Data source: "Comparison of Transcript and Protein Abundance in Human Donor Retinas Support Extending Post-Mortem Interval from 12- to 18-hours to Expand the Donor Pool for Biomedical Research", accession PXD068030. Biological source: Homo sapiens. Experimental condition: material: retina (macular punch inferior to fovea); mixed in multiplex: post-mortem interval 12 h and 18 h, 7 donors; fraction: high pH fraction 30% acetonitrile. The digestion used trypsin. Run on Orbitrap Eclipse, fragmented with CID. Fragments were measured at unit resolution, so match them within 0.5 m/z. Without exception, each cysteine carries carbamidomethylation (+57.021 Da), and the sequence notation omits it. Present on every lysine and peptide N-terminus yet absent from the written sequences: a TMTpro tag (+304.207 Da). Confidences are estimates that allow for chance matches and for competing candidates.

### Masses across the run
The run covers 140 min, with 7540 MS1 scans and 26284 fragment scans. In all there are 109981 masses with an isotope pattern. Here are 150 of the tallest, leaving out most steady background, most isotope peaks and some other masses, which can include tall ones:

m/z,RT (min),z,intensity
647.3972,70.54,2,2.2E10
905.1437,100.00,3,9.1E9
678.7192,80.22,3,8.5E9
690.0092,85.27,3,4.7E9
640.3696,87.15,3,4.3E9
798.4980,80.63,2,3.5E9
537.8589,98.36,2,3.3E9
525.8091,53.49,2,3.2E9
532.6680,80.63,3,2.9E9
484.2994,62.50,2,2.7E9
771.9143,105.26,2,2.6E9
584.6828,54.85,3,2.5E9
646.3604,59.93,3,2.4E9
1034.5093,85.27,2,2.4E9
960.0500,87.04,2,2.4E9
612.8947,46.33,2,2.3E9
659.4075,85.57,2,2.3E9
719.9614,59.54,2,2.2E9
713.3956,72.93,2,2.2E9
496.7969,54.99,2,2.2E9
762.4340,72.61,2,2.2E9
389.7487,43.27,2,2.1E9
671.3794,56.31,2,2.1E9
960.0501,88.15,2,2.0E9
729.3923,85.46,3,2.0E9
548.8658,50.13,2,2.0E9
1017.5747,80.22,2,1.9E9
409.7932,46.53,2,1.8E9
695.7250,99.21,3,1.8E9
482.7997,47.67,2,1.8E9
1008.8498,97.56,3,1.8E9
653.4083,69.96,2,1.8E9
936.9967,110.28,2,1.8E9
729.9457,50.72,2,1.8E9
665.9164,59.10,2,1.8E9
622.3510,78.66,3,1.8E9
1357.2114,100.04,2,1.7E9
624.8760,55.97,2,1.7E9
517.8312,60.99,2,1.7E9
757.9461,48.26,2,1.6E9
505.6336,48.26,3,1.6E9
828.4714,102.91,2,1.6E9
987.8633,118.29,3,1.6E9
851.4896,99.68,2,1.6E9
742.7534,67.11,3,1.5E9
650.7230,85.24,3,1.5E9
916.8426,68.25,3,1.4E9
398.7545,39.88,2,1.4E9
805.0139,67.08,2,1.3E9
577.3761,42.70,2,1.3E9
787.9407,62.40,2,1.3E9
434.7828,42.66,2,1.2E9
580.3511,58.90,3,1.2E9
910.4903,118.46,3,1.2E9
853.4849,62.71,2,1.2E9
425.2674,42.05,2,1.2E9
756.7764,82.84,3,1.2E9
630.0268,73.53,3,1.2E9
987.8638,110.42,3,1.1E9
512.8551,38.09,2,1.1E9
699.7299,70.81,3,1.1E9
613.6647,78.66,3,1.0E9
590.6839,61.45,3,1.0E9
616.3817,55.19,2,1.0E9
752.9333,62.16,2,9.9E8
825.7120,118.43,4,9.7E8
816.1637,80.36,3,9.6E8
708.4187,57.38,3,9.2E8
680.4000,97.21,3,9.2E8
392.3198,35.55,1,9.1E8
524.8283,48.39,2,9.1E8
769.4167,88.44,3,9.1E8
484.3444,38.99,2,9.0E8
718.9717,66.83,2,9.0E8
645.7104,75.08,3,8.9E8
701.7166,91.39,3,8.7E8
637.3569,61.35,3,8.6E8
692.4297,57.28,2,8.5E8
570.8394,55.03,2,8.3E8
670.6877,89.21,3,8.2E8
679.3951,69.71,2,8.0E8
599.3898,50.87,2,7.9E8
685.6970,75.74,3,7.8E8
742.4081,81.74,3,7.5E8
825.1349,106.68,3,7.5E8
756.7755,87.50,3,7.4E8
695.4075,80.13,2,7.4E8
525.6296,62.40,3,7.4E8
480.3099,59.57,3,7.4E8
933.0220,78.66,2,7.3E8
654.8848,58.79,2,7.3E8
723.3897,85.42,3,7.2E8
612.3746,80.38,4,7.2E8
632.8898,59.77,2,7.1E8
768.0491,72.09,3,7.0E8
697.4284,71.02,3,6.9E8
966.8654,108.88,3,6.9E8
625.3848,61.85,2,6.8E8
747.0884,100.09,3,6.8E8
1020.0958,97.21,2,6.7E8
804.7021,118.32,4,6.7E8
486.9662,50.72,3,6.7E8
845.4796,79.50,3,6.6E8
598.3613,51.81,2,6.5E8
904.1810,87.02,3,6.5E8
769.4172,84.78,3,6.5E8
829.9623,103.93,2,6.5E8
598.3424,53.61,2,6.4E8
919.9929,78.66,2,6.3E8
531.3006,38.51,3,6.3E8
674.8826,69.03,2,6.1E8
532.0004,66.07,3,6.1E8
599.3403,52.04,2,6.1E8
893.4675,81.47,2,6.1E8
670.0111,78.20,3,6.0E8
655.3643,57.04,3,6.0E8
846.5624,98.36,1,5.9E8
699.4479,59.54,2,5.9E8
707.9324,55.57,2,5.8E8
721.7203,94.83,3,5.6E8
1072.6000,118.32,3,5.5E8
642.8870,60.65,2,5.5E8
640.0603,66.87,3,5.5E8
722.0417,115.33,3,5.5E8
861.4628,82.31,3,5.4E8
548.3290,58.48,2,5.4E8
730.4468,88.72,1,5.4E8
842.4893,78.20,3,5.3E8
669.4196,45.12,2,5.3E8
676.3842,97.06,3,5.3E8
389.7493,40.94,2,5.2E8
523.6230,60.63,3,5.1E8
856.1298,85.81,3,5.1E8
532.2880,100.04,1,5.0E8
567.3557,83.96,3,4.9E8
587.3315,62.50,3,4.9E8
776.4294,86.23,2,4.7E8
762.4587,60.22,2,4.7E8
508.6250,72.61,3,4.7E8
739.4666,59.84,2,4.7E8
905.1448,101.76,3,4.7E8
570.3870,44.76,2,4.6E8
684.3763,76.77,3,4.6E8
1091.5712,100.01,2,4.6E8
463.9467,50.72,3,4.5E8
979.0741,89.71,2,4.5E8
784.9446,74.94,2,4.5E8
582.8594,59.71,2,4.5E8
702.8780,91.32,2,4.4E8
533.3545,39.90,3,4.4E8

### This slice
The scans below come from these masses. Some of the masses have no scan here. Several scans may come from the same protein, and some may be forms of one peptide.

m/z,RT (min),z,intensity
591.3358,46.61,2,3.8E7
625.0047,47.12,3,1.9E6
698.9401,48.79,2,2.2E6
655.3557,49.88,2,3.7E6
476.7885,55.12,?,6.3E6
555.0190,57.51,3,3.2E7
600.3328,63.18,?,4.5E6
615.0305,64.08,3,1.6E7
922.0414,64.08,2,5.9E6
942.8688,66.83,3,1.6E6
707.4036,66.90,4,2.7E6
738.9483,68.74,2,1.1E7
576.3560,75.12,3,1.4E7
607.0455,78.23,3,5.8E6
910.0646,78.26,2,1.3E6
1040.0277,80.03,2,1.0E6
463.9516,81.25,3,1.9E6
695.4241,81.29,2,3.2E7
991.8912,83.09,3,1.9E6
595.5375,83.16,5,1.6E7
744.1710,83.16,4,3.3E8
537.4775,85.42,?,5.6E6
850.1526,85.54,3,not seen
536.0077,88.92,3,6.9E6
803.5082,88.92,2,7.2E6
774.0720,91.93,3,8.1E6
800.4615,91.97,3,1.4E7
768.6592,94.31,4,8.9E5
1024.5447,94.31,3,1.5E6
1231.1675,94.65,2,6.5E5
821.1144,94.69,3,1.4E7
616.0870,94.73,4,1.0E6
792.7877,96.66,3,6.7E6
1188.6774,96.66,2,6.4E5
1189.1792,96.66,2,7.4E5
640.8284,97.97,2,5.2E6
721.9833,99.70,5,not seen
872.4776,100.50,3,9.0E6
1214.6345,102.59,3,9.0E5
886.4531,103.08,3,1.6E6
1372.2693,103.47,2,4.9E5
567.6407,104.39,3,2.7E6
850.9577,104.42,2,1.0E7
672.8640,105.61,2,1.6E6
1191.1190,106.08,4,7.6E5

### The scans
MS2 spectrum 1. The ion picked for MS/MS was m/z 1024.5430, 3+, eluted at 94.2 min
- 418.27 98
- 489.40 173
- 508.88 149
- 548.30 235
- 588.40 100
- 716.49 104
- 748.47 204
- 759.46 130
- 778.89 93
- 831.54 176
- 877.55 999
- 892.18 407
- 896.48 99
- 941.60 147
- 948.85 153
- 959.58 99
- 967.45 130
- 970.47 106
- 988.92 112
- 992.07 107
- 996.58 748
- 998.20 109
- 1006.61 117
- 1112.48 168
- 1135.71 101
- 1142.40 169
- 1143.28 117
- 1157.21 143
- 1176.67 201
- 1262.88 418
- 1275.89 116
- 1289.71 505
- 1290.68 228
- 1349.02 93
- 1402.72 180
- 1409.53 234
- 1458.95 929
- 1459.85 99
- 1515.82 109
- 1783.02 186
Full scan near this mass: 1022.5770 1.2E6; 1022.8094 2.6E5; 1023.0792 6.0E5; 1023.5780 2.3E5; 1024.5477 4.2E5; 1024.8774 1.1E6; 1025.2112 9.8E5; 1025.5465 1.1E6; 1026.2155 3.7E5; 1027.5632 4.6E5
Peak identities:
489.40	b2
508.88	b7^2
548.30	y5
588.40	b3
716.49	b4
759.46	y7
778.89	b12^2
831.54	b5
892.18	y16^2 or b14^2
896.48	y8
941.60	b6-H2O
948.85	y17^2
959.58	b6
1157.21	b18^2
1176.67	b8
1262.88	b20^2
1289.71	b9 or y11
1349.02	y24^2
1402.72	y12
1409.53	b23^2
1458.95	b24^2
1515.82	y13
1783.02	y16 or b14
First choice: AIVQDQGCLPGLILFMDHPNPPVVH
Conf.: 0.99

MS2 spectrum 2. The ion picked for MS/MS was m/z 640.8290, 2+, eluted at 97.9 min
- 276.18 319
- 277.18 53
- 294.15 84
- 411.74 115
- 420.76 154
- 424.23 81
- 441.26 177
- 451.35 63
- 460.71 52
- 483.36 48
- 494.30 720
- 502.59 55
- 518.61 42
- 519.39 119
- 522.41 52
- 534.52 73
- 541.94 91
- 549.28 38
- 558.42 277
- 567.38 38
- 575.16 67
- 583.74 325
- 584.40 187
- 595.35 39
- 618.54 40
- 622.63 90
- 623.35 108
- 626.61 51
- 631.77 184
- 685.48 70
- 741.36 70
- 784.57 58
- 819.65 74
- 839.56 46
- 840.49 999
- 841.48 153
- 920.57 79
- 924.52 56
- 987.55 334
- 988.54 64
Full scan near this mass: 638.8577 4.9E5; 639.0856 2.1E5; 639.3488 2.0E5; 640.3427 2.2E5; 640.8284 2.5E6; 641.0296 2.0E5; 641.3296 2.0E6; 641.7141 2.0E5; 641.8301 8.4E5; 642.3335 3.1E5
Peak identities:
276.18	y2-H2O
294.15	y2
424.23	y3-NH3
441.26	y3
549.28	b2-H2O
567.38	b2
631.77	precursor-H2O^2
741.36	b4
840.49	b5
841.48	b5 iso1
987.55	b6
988.54	b6 iso1
First choice: DFSSVFQF
Conf.: 0.98

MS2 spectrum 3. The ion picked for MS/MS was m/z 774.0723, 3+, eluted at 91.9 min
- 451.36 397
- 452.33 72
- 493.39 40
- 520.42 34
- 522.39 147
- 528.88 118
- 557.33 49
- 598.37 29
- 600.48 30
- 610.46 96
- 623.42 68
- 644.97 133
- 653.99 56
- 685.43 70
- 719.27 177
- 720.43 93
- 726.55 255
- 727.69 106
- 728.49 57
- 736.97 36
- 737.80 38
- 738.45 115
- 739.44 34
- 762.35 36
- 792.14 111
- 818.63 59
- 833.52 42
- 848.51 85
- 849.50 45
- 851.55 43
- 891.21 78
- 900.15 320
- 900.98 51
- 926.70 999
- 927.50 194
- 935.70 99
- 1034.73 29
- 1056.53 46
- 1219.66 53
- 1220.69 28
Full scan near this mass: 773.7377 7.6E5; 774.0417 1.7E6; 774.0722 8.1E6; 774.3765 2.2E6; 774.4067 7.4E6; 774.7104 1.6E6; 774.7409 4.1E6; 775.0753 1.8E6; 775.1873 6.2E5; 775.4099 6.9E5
Peak identities:
451.36	y1
452.33	y1 iso1
522.39	y2
528.88	b7^2
610.46	b8^2
623.42	y3
644.97	b9-H2O^2
653.99	b9^2
726.55	b10-H2O^2
738.45	y4
792.14	b11^2
833.52	y5-H2O
851.55	y5
900.15	b13^2
926.70	b14-H2O^2
935.70	b14^2 or y14-NH3^2
1056.53	b7
1219.66	b8
1220.69	b8 iso1
First choice: EFDFAAAYSYLDTAK
Conf.: 0.99

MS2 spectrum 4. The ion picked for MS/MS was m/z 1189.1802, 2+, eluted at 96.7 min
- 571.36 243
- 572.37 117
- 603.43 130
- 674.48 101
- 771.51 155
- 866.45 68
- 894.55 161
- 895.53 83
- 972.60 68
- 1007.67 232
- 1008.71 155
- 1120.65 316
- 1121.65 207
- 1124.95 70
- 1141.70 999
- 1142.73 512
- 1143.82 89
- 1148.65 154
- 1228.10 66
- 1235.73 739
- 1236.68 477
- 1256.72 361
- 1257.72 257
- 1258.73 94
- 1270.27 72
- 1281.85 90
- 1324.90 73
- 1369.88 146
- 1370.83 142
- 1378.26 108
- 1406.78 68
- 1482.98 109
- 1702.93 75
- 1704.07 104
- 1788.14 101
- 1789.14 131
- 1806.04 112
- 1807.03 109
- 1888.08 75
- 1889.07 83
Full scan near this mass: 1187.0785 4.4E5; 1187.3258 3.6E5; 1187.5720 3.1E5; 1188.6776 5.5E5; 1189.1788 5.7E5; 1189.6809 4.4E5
Peak identities:
571.36	y5
572.37	y5 iso1
603.43	b3
674.48	b4
771.51	y7
866.45	a6
894.55	b6
895.53	b6 iso1
1007.67	b7
1008.71	b7 iso1
1120.65	b8
1121.65	b8 iso1
1141.70	y11
1142.73	y11 iso1
1235.73	b9
1236.68	b9 iso1
1256.72	y12
1257.72	y12 iso1
1369.88	y13
1370.83	y13 iso1
1482.98	y14
1702.93	y16
1788.14	b15-H2O
1789.14	b15-NH3
1806.04	b15
1807.03	b15 iso1
1888.08	y18
1889.07	y18 iso1
First choice: ALNAGYILN(+0.98)GLTVSIPGLER as its M+1 isotope
Conf.: 0.80

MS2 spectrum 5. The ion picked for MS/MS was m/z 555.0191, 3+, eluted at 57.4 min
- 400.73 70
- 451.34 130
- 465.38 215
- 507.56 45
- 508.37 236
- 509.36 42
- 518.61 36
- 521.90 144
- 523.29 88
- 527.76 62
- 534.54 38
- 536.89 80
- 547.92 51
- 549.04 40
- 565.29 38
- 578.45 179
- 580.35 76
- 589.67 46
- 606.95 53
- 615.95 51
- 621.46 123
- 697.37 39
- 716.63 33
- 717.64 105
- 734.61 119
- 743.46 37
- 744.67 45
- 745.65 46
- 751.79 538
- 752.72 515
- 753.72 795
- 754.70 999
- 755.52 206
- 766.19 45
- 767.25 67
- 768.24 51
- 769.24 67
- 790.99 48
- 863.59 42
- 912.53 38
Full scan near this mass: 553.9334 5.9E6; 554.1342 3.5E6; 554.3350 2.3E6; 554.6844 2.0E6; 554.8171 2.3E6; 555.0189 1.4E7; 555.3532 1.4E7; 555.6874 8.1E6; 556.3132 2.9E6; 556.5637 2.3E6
Peak identities:
400.73	b4^2
451.34	y1
465.38	b5^2
508.37	y2
509.36	y2 iso1
521.90	b6^2
578.45	b7^2
606.95	b8^2
621.46	y3
734.61	y4
863.59	y5
First choice: RIPEEILGK
Conf.: 0.99

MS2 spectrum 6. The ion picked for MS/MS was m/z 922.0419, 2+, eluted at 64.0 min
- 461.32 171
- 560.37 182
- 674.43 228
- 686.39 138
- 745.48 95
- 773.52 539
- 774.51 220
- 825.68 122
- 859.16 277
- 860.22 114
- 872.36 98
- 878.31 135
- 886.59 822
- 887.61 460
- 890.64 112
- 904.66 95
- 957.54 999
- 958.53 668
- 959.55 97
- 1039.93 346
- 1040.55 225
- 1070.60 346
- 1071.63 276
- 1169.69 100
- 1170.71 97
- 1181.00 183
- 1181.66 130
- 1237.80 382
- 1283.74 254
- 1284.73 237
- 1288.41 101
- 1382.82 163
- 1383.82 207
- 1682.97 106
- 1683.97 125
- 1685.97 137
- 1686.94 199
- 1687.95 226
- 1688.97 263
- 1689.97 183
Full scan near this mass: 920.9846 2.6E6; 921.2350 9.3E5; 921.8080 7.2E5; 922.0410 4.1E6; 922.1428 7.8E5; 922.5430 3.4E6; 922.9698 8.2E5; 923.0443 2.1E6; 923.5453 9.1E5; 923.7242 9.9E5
Peak identities:
461.32	b2
560.37	b3
674.43	b4
745.48	a5
773.52	b5
774.51	b5 iso1
886.59	b6
887.61	b6 iso1
957.54	y10
958.53	y10 iso1
1040.55	b8
1070.60	y11
1071.63	y11 iso1
1169.69	y12
1283.74	y13
1284.73	y13 iso1
1382.82	y14
First choice: GVVNVLPGSGSLVGQR
Conf.: 0.90

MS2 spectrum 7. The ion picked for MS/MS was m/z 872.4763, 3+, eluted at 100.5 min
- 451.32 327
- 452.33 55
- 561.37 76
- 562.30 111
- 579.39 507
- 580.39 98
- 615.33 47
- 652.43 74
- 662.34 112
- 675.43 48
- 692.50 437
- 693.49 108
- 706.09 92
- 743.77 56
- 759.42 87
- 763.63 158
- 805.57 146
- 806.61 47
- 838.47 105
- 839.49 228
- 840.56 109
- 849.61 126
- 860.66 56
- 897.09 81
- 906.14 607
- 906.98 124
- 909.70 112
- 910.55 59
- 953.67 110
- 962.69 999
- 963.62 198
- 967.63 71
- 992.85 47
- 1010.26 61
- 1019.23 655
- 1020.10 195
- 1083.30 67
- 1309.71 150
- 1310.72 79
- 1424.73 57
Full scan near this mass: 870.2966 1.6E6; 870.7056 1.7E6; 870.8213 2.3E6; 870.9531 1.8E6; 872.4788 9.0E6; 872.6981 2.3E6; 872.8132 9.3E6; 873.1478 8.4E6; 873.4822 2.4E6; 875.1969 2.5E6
Peak identities:
451.32	y1
452.33	y1 iso1
561.37	y2-H2O
562.30	y2-NH3
579.39	y2
580.39	y2 iso1
652.43	b3
675.43	y3-NH3
692.50	y3
693.49	y3 iso1
763.63	b11^2
805.57	y4
806.61	y4 iso1
838.47	b4
849.61	b13^2
897.09	b14-H2O^2
906.14	b14^2
953.67	b15-H2O^2
962.69	b15^2
1010.26	b16-H2O^2
1019.23	b16^2
1083.30	b17^2
1309.71	b9
1310.72	b9 iso1
1424.73	b10
First choice: SIFWADDGLDTGDLLLQK
Conf.: 0.99

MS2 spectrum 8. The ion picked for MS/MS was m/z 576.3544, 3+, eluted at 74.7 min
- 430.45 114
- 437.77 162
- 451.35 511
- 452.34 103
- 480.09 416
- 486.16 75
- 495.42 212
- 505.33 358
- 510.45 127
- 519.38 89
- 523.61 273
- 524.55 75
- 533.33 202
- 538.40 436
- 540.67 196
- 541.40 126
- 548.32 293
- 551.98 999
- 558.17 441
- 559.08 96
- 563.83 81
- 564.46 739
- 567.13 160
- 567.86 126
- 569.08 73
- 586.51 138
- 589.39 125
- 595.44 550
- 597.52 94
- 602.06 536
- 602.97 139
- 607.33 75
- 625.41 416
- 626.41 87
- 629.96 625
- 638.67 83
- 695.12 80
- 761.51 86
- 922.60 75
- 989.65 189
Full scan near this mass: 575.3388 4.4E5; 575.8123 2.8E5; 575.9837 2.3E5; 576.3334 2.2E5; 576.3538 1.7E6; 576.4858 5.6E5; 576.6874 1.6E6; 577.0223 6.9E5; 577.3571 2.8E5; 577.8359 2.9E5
Peak identities:
437.77	b5^2
451.35	y1
452.34	y1 iso1
486.16	b6-H2O^2
495.42	b6^2
519.38	b2
538.40	y2
540.67	y7^2
551.98	b7^2
586.51	b8-H2O^2
595.44	b8^2
607.33	y3-H2O
625.41	y3
626.41	y3 iso1
629.96	b9-H2O^2
761.51	b4
989.65	b6
First choice: TLELIDISSK
Conf.: 0.99

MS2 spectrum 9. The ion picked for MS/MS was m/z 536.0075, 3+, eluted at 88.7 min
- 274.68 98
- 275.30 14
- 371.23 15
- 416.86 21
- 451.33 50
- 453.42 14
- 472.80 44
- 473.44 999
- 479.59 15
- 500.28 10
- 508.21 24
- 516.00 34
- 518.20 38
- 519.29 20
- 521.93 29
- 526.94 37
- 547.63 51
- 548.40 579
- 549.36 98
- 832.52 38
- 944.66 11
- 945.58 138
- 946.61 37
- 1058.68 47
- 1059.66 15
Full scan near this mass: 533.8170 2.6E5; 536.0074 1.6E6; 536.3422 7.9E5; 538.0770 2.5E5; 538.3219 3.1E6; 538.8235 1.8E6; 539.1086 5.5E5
Peak identities:
274.68	y2^2
416.86	b5^2
451.33	y1
473.44	b6^2
548.40	y2
549.36	y2 iso1
832.52	b5
945.58	b6
946.61	b6 iso1
1058.68	b7
1059.66	b7 iso1
First choice: DILADLIPK
Conf.: 0.99

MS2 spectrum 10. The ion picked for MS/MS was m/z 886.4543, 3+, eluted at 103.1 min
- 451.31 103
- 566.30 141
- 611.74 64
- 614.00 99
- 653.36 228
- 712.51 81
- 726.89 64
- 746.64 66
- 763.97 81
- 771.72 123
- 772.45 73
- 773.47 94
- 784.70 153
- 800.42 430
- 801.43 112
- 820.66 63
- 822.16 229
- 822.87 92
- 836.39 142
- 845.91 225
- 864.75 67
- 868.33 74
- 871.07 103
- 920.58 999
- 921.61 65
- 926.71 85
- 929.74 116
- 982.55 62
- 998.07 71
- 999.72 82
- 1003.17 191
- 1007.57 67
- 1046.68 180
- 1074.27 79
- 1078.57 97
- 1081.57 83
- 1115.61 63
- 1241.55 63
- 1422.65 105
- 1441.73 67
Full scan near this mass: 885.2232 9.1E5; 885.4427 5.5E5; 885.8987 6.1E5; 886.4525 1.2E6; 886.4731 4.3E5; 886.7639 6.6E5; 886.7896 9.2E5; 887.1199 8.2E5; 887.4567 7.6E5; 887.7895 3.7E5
Peak identities:
451.31	y1
566.30	y2
653.36	y3
712.51	b10-H2O^2
771.72	b11^2
800.42	y4
801.43	y4 iso1
836.39	b5-NH3
871.07	b13-H2O^2
920.58	b14-H2O^2
929.74	b14^2
1003.17	b15^2
1046.68	b16^2
1081.57	b7
1115.61	y7
1241.55	b8
1441.73	b10
First choice: ACFLGEVCSLTDTVFSDK
Conf.: 0.99

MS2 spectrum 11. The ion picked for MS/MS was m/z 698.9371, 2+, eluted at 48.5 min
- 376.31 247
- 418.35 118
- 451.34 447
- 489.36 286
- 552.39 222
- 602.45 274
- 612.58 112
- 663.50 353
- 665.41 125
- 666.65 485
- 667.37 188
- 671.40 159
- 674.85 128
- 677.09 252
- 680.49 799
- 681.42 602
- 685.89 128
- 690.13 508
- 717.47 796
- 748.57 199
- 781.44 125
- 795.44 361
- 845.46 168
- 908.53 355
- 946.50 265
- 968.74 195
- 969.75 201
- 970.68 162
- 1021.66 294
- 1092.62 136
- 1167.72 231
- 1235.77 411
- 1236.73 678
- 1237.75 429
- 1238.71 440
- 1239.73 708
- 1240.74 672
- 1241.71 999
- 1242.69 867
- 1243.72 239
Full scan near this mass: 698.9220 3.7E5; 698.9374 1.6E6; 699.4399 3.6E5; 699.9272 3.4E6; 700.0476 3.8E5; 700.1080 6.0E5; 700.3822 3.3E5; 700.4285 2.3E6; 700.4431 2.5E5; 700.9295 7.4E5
Peak identities:
376.31	b1
451.34	y1
489.36	b2
552.39	y2
602.45	b3
680.49	y3
690.13	precursor-H2O^2
717.47	b4
795.44	y4
845.46	b5
908.53	y5
946.50	b6
1021.66	y6
First choice: ALLDQTK
Conf.: 0.99

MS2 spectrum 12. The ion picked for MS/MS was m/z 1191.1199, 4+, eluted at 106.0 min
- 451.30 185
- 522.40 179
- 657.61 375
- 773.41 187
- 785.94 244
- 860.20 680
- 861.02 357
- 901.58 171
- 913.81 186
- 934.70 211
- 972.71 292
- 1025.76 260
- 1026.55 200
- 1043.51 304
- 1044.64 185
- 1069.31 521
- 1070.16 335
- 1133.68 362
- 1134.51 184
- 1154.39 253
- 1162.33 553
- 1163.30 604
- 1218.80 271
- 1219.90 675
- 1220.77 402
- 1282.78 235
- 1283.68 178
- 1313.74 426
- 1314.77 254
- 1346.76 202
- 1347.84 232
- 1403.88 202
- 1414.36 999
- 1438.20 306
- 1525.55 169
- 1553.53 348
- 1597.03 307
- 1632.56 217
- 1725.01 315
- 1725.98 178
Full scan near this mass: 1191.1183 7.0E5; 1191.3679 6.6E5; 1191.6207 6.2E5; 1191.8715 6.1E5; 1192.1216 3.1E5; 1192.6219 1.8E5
Peak identities:
451.30	y1
522.40	y2
657.61	b10^2
773.41	b4
860.20	y12^2
901.58	b5
972.71	b6
1025.76	y15^2 or b7-H2O
1043.51	b7
1044.64	b7 iso1
1069.31	y16^2
1133.68	y17^2
1154.39	b20-H2O^2
1162.33	y18^2
1163.30	b20^2
1218.80	y19^2
1219.90	b21^2
1282.78	y20^2
1313.74	b10
1314.77	b10 iso1
1346.76	y21^2
First choice: QNLLQAAGNVGQASGELLQQIGESDTDPHFQDALM(+15.99)QLAK as its M+1 isotope
Conf.: 0.85

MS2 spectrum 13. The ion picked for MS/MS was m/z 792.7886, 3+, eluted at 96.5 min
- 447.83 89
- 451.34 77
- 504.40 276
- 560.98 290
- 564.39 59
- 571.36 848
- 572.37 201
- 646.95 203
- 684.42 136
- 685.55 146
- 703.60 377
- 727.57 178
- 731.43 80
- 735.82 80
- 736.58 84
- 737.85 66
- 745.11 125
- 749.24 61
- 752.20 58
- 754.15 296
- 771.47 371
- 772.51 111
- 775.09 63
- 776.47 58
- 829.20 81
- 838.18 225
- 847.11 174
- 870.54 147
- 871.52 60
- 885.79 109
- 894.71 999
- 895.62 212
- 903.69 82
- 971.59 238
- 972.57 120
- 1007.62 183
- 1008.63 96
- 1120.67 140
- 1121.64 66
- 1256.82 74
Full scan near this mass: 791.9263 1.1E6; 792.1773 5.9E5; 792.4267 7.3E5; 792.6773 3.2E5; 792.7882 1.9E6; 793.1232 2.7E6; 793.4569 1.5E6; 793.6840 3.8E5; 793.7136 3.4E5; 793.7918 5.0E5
Peak identities:
447.83	b6^2
504.40	b7^2
560.98	b8^2
571.36	y5
572.37	y5 iso1
646.95	b10^2
684.42	y6
685.55	y13^2
703.60	b11^2
731.43	b5
745.11	b12-H2O^2
754.15	b12^2
771.47	y7
772.51	y7 iso1
838.18	b14-H2O^2
847.11	b14^2
870.54	y8
871.52	y8 iso1
894.71	b15-H2O^2 or b6
903.69	b15^2
971.59	y9
972.57	y9 iso1
1007.62	b7
1008.63	b7 iso1
1120.67	b8
1121.64	b8 iso1
1256.82	y12
First choice: ALNAGYILN(+0.98)GLTVSIPGLER
Conf.: 0.90

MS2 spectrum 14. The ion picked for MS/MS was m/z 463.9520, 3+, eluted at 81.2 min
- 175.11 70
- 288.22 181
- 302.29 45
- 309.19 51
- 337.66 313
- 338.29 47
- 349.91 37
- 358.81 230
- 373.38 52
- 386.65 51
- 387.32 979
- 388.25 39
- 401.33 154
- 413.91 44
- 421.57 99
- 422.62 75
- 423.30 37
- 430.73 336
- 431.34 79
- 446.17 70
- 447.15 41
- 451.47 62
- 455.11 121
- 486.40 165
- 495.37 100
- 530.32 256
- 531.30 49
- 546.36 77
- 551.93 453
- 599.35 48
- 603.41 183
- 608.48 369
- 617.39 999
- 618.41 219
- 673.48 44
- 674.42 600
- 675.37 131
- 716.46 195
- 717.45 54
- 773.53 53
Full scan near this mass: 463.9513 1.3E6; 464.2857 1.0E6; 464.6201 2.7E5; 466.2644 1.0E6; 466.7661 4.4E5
Peak identities:
175.11	y1
288.22	y2
309.19	y5^2
337.66	b5^2
358.81	y6^2
387.32	b6^2
401.33	y3
430.73	b7^2
486.40	b8-H2O^2
495.37	b8^2
530.32	y4
531.30	y4 iso1
546.36	b3
551.93	b9^2
603.41	b4
608.48	b10^2
617.39	y5
618.41	y5 iso1
674.42	b5
675.37	b5 iso1
716.46	y6
717.45	y6 iso1
773.53	b6
First choice: GLAGAVSELLR
Conf.: 0.99

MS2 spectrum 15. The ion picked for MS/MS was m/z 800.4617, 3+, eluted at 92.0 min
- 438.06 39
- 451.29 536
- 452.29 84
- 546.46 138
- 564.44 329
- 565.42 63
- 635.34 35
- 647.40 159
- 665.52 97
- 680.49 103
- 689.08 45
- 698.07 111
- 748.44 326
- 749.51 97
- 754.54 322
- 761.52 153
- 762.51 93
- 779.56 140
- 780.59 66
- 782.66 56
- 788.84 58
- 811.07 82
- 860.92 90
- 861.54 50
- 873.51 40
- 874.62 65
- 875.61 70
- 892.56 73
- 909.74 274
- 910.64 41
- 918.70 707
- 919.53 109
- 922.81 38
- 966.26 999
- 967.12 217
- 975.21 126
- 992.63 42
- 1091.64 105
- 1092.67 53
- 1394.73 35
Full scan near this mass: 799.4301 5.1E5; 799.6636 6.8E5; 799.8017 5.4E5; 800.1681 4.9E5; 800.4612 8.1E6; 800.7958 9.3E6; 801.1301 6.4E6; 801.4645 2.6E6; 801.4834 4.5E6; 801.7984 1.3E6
Peak identities:
451.29	y1
452.29	y1 iso1
546.46	y2-H2O or b7^2
564.44	y2
565.42	y2 iso1
635.34	b3
647.40	y3-H2O
665.52	y3
689.08	b10-H2O^2
698.07	b10^2
748.44	b4
749.51	b4 iso1
754.54	b11^2
761.52	y4-H2O
779.56	y4
780.59	y4 iso1
811.07	b12^2
875.61	y5-NH3
892.56	y5
909.74	b14-H2O^2
918.70	b14^2
966.26	b15-H2O^2
975.21	b15^2
992.63	b6
1091.64	b7
1092.67	b7 iso1
1394.73	b10
First choice: SQDIPFVSTDIINTLK
Conf.: 0.99

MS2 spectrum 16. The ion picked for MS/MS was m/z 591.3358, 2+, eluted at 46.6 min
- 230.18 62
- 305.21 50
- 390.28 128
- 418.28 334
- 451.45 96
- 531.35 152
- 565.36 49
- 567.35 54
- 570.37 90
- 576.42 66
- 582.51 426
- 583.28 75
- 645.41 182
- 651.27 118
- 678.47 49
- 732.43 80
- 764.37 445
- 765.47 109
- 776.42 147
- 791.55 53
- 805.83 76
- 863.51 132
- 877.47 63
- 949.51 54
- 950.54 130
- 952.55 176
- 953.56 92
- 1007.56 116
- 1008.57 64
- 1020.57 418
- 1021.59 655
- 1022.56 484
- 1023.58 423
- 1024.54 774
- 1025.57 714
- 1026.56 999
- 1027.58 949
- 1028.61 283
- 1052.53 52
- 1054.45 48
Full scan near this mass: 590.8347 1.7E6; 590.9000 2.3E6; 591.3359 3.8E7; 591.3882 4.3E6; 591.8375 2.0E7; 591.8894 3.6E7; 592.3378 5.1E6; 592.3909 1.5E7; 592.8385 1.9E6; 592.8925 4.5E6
Peak identities:
390.28	a1
418.28	b1
531.35	b2
582.51	precursor-H2O^2
645.41	b3
651.27	y6
764.37	y7
765.47	y7 iso1
776.42	b4
863.51	b5
950.54	b6
1007.56	b7
1008.57	b7 iso1
First choice: ILNMSSGR
Conf.: 0.99

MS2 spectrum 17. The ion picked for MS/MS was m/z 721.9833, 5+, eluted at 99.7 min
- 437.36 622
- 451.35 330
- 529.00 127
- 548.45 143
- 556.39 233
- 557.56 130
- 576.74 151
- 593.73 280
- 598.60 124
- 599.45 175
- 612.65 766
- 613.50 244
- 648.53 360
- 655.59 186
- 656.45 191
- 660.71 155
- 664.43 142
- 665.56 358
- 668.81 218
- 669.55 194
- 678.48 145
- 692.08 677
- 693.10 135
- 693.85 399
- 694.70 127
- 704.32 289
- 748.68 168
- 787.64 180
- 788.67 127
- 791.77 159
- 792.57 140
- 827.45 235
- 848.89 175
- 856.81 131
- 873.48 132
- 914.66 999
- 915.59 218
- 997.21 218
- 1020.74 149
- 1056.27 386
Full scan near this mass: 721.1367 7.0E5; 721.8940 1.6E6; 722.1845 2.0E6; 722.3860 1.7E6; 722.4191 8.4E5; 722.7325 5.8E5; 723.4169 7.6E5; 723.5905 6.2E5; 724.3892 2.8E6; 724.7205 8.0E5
Peak identities:
451.35	y1
556.39	y7^2
648.53	y9^2
692.08	y10^2
748.68	y11^2
791.77	b13^2
848.89	b14^2
914.66	b15^2
1020.74	b17^2
1056.27	b18^2
First choice: VADALTNAVAHVDDMPN(+0.98)ALSALSDLHAHK
Conf.: 0.60
Competing matches: VADALTN(+0.98)AVAHVDDMPNALSALSDLHAHK (confidence 0.15)
The site of the modification is ambiguous.

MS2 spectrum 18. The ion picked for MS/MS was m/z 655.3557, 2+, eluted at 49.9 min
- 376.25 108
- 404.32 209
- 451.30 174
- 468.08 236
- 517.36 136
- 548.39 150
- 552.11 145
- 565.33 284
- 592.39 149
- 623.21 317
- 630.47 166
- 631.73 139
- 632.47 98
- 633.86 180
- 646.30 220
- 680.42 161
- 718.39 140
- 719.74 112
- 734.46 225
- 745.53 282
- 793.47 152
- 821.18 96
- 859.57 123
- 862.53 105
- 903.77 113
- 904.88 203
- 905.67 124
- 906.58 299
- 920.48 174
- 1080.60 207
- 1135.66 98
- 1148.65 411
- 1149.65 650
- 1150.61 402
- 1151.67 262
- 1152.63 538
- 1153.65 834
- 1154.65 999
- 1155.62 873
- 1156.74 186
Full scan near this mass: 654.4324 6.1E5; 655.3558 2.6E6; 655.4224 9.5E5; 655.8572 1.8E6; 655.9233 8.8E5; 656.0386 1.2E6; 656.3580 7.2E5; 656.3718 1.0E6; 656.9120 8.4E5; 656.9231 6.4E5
Peak identities:
592.39	b3
646.30	precursor-H2O^2
718.39	y6
734.46	b5
920.48	b6
1135.66	b8
First choice: GMVAAWSQR
Conf.: 0.90

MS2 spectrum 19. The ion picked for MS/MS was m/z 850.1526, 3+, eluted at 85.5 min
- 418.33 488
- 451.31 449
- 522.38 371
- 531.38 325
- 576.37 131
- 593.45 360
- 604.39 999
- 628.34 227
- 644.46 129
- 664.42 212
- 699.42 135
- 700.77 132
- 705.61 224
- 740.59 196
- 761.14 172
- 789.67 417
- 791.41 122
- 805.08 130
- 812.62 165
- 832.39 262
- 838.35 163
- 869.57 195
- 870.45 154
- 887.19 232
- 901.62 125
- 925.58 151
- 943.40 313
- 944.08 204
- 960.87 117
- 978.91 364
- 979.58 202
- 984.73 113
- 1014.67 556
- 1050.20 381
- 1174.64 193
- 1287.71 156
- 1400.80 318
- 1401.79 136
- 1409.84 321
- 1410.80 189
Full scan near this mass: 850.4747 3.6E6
Peak identities:
451.31	b6^2
628.34	y12^2
705.61	y14^2
740.59	b12^2
869.57	y8
901.62	b6
984.73	b7-H2O
1409.84	y14
1410.80	y14 iso1
First choice: VDAVLVTHPGADSLPGLNSLLR
Conf.: 0.90

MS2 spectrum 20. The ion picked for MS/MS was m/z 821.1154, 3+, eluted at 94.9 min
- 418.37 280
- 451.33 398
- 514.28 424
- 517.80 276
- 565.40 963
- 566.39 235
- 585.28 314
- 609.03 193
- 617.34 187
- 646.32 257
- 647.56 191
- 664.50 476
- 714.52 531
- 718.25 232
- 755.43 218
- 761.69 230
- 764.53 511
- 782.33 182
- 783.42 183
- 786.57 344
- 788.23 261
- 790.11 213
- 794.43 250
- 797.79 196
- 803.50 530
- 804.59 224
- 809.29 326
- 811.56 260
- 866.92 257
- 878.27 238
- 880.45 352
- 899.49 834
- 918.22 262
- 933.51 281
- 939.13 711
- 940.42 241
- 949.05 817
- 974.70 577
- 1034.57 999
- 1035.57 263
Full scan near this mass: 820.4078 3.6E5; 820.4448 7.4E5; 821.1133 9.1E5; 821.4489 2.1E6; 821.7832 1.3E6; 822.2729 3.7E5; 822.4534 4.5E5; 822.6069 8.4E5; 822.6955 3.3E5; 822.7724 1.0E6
Peak identities:
418.37	b1
451.33	y1
565.40	y2
664.50	y3
714.52	y9^2
761.69	b11^2
786.57	b5
811.56	y4
899.49	b13^2
933.51	b6
949.05	b14^2
1034.57	b7
1035.57	b7 iso1
First choice: LPN(+0.98)GVFTPDFQEFVNK
Conf.: 0.90

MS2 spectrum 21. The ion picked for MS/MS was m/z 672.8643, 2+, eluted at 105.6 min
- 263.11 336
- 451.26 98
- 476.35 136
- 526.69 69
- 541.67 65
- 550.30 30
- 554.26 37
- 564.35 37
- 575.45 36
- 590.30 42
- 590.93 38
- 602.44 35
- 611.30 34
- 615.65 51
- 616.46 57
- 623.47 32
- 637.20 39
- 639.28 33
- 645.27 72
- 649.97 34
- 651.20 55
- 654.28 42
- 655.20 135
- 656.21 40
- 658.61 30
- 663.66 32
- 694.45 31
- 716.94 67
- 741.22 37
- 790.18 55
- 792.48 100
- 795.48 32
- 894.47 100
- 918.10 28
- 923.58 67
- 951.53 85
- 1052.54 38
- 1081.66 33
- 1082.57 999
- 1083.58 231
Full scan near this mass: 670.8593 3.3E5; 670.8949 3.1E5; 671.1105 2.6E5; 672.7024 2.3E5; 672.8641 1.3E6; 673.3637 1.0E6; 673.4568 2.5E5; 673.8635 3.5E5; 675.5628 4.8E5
Peak identities:
263.11	y2
451.26	y4
550.30	y5
694.45	b3
795.48	b4
894.47	b5
923.58	a6
951.53	b6
1082.57	b7
1083.58	b7 iso1
First choice: FEITVGMPF
Conf.: 0.99

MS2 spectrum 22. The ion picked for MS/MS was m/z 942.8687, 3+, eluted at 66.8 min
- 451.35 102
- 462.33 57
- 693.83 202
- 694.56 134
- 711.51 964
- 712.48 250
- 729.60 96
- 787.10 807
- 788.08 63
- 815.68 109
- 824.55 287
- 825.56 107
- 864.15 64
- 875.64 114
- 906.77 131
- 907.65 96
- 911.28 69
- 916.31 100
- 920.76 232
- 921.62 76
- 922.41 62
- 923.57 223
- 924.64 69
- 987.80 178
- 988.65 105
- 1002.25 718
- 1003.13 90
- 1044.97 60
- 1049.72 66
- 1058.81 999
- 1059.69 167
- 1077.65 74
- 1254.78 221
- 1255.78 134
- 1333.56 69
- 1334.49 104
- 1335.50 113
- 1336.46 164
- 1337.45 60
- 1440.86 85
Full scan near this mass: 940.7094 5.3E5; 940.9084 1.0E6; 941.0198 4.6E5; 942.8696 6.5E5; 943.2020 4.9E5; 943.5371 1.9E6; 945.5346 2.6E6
Peak identities:
451.35	y1
462.33	b3^2
693.83	b8^2
711.51	y3
712.48	y3 iso1
729.60	b9^2
787.10	b10^2
815.68	b11^2
824.55	y4
825.56	y4 iso1
864.15	b12^2
875.64	y13^2
920.76	b13^2
923.57	b3
924.64	b3 iso1
987.80	y5
988.65	y5 iso1
1002.25	b14^2
1058.81	b15^2
1077.65	b5
1254.78	y8
1255.78	y8 iso1
1440.86	y10
First choice: KGEPGPPDADGPLYLPYK
Conf.: 0.99

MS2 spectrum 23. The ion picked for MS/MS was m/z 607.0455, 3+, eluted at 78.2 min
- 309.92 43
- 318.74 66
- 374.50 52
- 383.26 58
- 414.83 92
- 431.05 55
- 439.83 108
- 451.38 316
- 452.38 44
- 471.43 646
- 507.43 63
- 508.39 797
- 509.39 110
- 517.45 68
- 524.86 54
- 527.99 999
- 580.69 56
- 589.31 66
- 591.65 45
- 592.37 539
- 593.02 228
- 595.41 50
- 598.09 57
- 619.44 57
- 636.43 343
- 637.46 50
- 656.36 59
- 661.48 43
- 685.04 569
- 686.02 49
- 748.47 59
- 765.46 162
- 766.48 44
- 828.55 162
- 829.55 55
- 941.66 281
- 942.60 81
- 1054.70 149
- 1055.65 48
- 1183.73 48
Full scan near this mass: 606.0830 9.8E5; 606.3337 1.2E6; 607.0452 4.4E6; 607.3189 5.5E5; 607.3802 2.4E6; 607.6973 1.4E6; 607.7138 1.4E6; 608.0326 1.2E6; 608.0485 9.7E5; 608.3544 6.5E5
Peak identities:
318.74	y3^2
383.26	y4^2
414.83	b5^2
439.83	y5^2
451.38	y1
452.38	y1 iso1
471.43	b6^2
508.39	y2
509.39	y2 iso1
517.45	b2
527.99	b7^2
592.37	b8^2
619.44	y3-NH3
636.43	y3
637.46	y3 iso1
656.36	b9^2
685.04	b10^2
748.47	y4-NH3
765.46	y4
766.48	y4 iso1
828.55	b5
829.55	b5 iso1
941.66	b6
942.60	b6 iso1
1054.70	b7
1055.65	b7 iso1
1183.73	b8
First choice: IVPN(+0.98)VLLEQGK
Conf.: 0.95

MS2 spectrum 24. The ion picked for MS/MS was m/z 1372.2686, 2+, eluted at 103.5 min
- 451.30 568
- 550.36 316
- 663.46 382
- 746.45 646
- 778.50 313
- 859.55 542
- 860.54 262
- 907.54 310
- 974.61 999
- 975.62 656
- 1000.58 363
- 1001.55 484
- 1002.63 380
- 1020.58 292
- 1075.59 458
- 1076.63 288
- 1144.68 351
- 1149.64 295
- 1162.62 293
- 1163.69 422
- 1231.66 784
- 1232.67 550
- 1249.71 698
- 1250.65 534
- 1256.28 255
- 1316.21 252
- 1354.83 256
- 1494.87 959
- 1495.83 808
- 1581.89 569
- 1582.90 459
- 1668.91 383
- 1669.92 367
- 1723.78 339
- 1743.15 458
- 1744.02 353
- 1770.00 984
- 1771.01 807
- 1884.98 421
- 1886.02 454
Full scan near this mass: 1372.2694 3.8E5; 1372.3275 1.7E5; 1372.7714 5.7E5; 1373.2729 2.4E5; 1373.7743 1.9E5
Peak identities:
451.30	y1
550.36	y2
663.46	y3
746.45	b4
778.50	y4
859.55	b5
860.54	b5 iso1
907.54	y5
974.61	b6
975.62	b6 iso1
1020.58	y6
1075.59	b7
1076.63	b7 iso1
1144.68	b8-H2O
1149.64	y7
1162.62	b8
1163.69	y18^2
1231.66	b9-H2O
1232.67	b9-H2O iso1
1249.71	b9
1250.65	b9 iso1
1494.87	y10
1495.83	y10 iso1
1581.89	y11
1582.90	y11 iso1
1668.91	y12
1669.92	y12 iso1
1723.78	b13
1770.00	y13
1771.01	y13 iso1
1884.98	y14
1886.02	y14 iso1
First choice: ISQLLDTSSPTFELEDLVK
Conf.: 0.99

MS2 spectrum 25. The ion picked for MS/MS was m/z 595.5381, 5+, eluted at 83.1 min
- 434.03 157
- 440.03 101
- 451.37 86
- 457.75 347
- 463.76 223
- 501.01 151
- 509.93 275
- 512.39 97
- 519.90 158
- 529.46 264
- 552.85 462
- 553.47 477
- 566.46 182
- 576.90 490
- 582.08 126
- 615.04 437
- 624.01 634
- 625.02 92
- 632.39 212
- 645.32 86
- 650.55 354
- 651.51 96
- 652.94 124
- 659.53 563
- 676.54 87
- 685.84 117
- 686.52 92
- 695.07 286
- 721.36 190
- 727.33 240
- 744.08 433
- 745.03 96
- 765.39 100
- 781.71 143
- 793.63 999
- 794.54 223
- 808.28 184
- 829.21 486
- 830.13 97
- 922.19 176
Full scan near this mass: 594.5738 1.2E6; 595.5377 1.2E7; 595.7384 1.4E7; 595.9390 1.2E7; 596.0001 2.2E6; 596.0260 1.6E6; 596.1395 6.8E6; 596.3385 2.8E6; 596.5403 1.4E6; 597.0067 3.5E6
Peak identities:
451.37	y1
566.46	y7^2
624.01	y8^2
632.39	b3
659.53	y9^2
695.07	y10^2
744.08	b11^2
781.71	y19^3
793.63	b12^2
829.21	b13^2
922.19	b15^2
First choice: LTLYDIAHTPGVAADLSHIETK
Conf.: 0.99

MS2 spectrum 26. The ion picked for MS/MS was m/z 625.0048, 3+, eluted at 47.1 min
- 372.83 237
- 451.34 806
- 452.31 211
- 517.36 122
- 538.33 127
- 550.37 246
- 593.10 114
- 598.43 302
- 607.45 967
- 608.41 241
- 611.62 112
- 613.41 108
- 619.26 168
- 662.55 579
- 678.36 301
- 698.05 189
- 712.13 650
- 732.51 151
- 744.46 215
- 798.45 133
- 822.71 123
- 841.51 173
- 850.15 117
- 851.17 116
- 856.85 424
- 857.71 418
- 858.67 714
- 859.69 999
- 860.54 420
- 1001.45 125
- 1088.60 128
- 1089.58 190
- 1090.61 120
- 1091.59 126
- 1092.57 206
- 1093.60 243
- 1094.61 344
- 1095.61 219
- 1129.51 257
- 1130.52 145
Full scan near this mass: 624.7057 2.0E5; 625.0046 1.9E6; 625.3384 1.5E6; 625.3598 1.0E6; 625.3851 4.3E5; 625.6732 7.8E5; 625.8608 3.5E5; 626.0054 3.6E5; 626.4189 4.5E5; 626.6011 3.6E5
Peak identities:
372.83	y4^2
451.34	y1
452.31	y1 iso1
550.37	y2
598.43	y7^2
607.45	y3
608.41	y3 iso1
619.26	precursor-H2O^3
662.55	b8^2
678.36	b3
712.13	b9^2
744.46	y4
841.51	b4
1001.45	b5
1129.51	b6
1130.52	b6 iso1
First choice: LMEYCQHGVK
Conf.: 0.99

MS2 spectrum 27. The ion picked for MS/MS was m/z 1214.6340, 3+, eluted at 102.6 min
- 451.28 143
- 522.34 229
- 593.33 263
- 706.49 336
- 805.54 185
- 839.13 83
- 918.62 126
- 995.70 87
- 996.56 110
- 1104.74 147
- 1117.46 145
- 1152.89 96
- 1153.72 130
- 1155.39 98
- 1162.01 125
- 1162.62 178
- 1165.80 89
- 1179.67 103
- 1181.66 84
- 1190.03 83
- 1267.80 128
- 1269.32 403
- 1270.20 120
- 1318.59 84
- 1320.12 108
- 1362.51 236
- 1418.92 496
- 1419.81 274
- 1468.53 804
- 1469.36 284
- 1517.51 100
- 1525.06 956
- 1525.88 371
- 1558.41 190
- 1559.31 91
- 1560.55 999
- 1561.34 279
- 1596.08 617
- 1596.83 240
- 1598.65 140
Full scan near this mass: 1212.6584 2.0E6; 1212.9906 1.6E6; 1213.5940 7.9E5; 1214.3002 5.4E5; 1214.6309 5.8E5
Peak identities:
451.28	y1
522.34	y2
593.33	y3
706.49	y4
805.54	y5
839.13	b12^2
918.62	y6
1104.74	y7
1117.46	b17-H2O^2
1162.01	b18^2
1269.32	b20^2
1362.51	b21^2
1418.92	b22^2
1468.53	b23^2
1525.06	b24^2
1560.55	b25^2
1596.08	b26^2
First choice: HYLQLAGDTDEELNSCTAVDWLVLAAK as its M+1 isotope
Conf.: 0.65
Competing matches: HYLQ(+0.98)LAGDTDEELNSCTAVDWLVLAAK (confidence 0.15); HYLQLAGDTDEELN(+0.98)SCTAVDWLVLAAK (confidence 0.05)
Either deamidation, or the instrument picked a heavier isotope.

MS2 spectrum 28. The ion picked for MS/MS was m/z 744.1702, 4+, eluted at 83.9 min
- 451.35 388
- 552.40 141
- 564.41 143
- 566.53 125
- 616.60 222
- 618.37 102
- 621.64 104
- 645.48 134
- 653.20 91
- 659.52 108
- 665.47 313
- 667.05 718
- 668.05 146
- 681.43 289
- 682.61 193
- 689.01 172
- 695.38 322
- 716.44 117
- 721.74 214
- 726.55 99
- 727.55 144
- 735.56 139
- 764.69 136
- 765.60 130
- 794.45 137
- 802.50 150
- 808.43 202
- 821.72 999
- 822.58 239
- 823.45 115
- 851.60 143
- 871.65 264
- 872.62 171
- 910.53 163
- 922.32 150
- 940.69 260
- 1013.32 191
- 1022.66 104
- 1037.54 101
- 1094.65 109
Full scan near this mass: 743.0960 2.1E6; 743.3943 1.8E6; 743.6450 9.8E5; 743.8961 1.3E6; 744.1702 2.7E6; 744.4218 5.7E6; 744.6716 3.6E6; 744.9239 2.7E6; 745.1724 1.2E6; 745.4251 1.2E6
Same neutral mass as scan 25, at another charge. Shared peaks include that scan's b15^2, y1, y7^2, y9^2 and y10^2.
Peak identities:
451.35	y1
552.40	y2
566.53	y7^2
616.60	b8^2
659.52	y9^2
667.05	b9^2
681.43	y3
689.01	y17^3
695.38	y10^2
794.45	y4
821.72	y13^2
910.53	b5
922.32	b15^2
940.69	y15^2
1094.65	b7
First choice: LTLYDIAHTPGVAADLSHIETK
Conf.: 0.99

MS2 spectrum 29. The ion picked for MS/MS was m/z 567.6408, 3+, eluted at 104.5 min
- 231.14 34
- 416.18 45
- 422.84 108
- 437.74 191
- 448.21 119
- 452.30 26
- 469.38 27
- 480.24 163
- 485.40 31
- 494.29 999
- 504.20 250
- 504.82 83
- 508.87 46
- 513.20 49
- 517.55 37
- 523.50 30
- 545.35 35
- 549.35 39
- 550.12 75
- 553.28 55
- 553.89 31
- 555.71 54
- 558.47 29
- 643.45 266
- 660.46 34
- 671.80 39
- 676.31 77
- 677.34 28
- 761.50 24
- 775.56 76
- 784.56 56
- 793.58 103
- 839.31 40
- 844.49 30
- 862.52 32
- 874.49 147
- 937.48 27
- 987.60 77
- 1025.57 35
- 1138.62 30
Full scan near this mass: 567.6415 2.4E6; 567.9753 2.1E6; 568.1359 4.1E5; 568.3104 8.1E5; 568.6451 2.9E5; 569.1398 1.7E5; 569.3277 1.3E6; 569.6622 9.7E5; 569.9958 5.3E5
Peak identities:
231.14	y2
416.18	y4
504.20	b6-H2O^2
513.20	b6^2
545.35	y5-H2O
643.45	b8^2
660.46	b3
671.80	b9^2
676.31	y6
677.34	y6 iso1
761.50	b4
784.56	b11-H2O^2
793.58	b11^2
839.31	y7
844.49	b5-H2O
862.52	b5
1025.57	b6
1138.62	b7
First choice: LELTTYLFGQDP
Conf.: 0.90

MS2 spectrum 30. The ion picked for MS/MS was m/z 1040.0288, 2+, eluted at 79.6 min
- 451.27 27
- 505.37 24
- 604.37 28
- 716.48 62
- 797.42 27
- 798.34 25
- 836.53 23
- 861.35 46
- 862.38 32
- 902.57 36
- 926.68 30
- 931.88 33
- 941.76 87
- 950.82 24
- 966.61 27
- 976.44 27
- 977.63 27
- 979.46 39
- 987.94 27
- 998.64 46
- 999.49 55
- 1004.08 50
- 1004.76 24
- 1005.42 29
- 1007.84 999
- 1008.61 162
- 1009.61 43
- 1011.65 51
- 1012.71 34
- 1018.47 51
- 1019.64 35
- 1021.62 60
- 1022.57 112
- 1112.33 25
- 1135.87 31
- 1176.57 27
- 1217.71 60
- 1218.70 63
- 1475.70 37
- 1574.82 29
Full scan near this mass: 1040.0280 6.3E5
Peak identities:
505.37	b2
604.37	b3
861.35	y7
862.38	y7 iso1
902.57	b6
976.44	y8
1176.57	y10
1217.71	b9
First choice: TVVGQITVDMM(+15.99)YGGMR as its M+1 isotope
Conf.: 0.30
Competing matches: TVVGQITVDM(+15.99)MYGGMR as its M+1 isotope (confidence 0.30); TVVGQITVDMMYGGM(+15.99)R as its M+1 isotope (confidence 0.20)
The site of the modification is ambiguous.

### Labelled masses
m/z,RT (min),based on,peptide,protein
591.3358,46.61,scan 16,ILNMSSGR,HIBADH
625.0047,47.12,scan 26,LMEYCQHGVK,ALDH1L1
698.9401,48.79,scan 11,ALLDQTK,TLN1
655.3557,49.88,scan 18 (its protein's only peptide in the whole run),GMVAAWSQR,NQO2 (rests on one peptide)
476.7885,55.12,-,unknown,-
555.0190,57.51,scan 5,RIPEEILGK,MAP2K2
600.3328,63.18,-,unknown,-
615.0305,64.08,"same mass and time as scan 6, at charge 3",GVVNVLPGSGSLVGQR,ALDH1L1
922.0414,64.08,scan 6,GVVNVLPGSGSLVGQR,ALDH1L1
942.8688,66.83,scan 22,KGEPGPPDADGPLYLPYK,RRBP1
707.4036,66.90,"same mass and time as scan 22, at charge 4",KGEPGPPDADGPLYLPYK,RRBP1
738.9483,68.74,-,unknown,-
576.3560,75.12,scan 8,TLELIDISSK,RP1
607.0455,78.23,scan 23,IVPN(+0.98)VLLEQGK,CS
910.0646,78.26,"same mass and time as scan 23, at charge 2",IVPN(+0.98)VLLEQGK,CS
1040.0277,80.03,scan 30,TVVGQITVDMM(+15.99)YGGMR as its M+1 isotope (only a guess),"CS, if the peptide is right"
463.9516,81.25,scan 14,GLAGAVSELLR,TLN1
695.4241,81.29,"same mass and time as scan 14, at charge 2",GLAGAVSELLR,TLN1
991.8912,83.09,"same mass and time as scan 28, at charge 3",LTLYDIAHTPGVAADLSHIETK,MDH2
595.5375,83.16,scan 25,LTLYDIAHTPGVAADLSHIETK,MDH2
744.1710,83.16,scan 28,LTLYDIAHTPGVAADLSHIETK,MDH2
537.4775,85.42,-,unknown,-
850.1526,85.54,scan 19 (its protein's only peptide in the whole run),VDAVLVTHPGADSLPGLNSLLR,MAP1S (rests on one peptide)
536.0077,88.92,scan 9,DILADLIPK,CS
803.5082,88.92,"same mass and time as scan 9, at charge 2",DILADLIPK,CS
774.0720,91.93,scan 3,EFDFAAAYSYLDTAK,SCRN3
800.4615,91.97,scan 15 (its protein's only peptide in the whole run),SQDIPFVSTDIINTLK,COBLL1 (rests on one peptide)
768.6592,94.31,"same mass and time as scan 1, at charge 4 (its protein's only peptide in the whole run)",AIVQDQGCLPGLILFMDHPNPPVVH,ARMC1 (rests on one peptide)
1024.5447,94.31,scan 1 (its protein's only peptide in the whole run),AIVQDQGCLPGLILFMDHPNPPVVH,ARMC1 (rests on one peptide)
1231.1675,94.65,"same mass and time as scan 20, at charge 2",LPN(+0.98)GVFTPDFQEFVNK,MAP2K2
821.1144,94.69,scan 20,LPN(+0.98)GVFTPDFQEFVNK,MAP2K2
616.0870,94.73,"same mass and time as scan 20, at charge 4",LPN(+0.98)GVFTPDFQEFVNK,MAP2K2
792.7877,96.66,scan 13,ALNAGYILN(+0.98)GLTVSIPGLER,COPG1
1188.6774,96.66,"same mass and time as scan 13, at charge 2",ALNAGYILN(+0.98)GLTVSIPGLER,COPG1
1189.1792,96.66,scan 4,ALNAGYILN(+0.98)GLTVSIPGLER as its M+1 isotope (uncertain),"COPG1, if the peptide is right"
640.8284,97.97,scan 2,DFSSVFQF,HIBADH
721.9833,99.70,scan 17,VADALTNAVAHVDDMPN(+0.98)ALSALSDLHAHK (uncertain),"HBA1 (or a close relative), if the peptide is right"
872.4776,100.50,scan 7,SIFWADDGLDTGDLLLQK,ALDH1L1
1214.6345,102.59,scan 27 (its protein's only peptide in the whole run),HYLQLAGDTDEELNSCTAVDWLVLAAK as its M+1 isotope (uncertain),WFS1 (rests on one peptide)
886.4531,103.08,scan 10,ACFLGEVCSLTDTVFSDK,RP1
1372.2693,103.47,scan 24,ISQLLDTSSPTFELEDLVK,SCRN3
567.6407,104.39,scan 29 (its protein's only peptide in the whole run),LELTTYLFGQDP,SIGMAR1 (rests on one peptide)
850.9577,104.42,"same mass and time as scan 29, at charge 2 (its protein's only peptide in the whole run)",LELTTYLFGQDP,SIGMAR1 (rests on one peptide)
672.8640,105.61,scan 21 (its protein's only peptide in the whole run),FEITVGMPF,WFS1 (rests on one peptide)
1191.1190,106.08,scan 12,QNLLQAAGNVGQASGELLQQIGESDTDPHFQDALM(+15.99)QLAK as its M+1 isotope,TLN1

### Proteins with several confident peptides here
- Scans 2 and 16: 2 peptides of 3-hydroxyisobutyrate dehydrogenase, mitochondrial (HIBADH, P31937). These scans cover residues 243-250 and 322-329 of its 336 residues.
- Scans 3 and 24: 2 peptides of Secernin-3 (SCRN3, Q0VDG4). These scans cover residues 218-232 and 318-336 of its 424 residues.
- Scans 5 and 20: 2 peptides of Dual specificity mitogen-activated protein kinase kinase 2 (MAP2K2, P36507). These scans cover residues 164-172 and 333-348 of its 400 residues.
- Scans 6, 7 and 26: 3 peptides of Cytosolic 10-formyltetrahydrofolate dehydrogenase (ALDH1L1, O75891). These scans cover residues 133-150, 621-636 and 758-767 of its 902 residues.
- Scans 8 and 10: 2 peptides of Oxygen-regulated protein 1 (RP1, P56715). These scans cover residues 1296-1313 and 1503-1512 of its 2156 residues.
- Scans 9 and 23: 2 peptides of Citrate synthase, mitochondrial (CS, O75390). These scans cover residues 35-43 and 383-393 of its 466 residues. Scan 30 may belong here too.
- Scans 11, 12 and 14: 3 peptides of Talin-1 (TLN1, Q9Y490). These scans cover residues 614-624, 635-673 and 1760-1766 of its 2541 residues.
- Scans 21 and 27: 2 peptides of Wolframin (WFS1, O76024). These scans cover residues 109-135 and 775-783 of its 890 residues.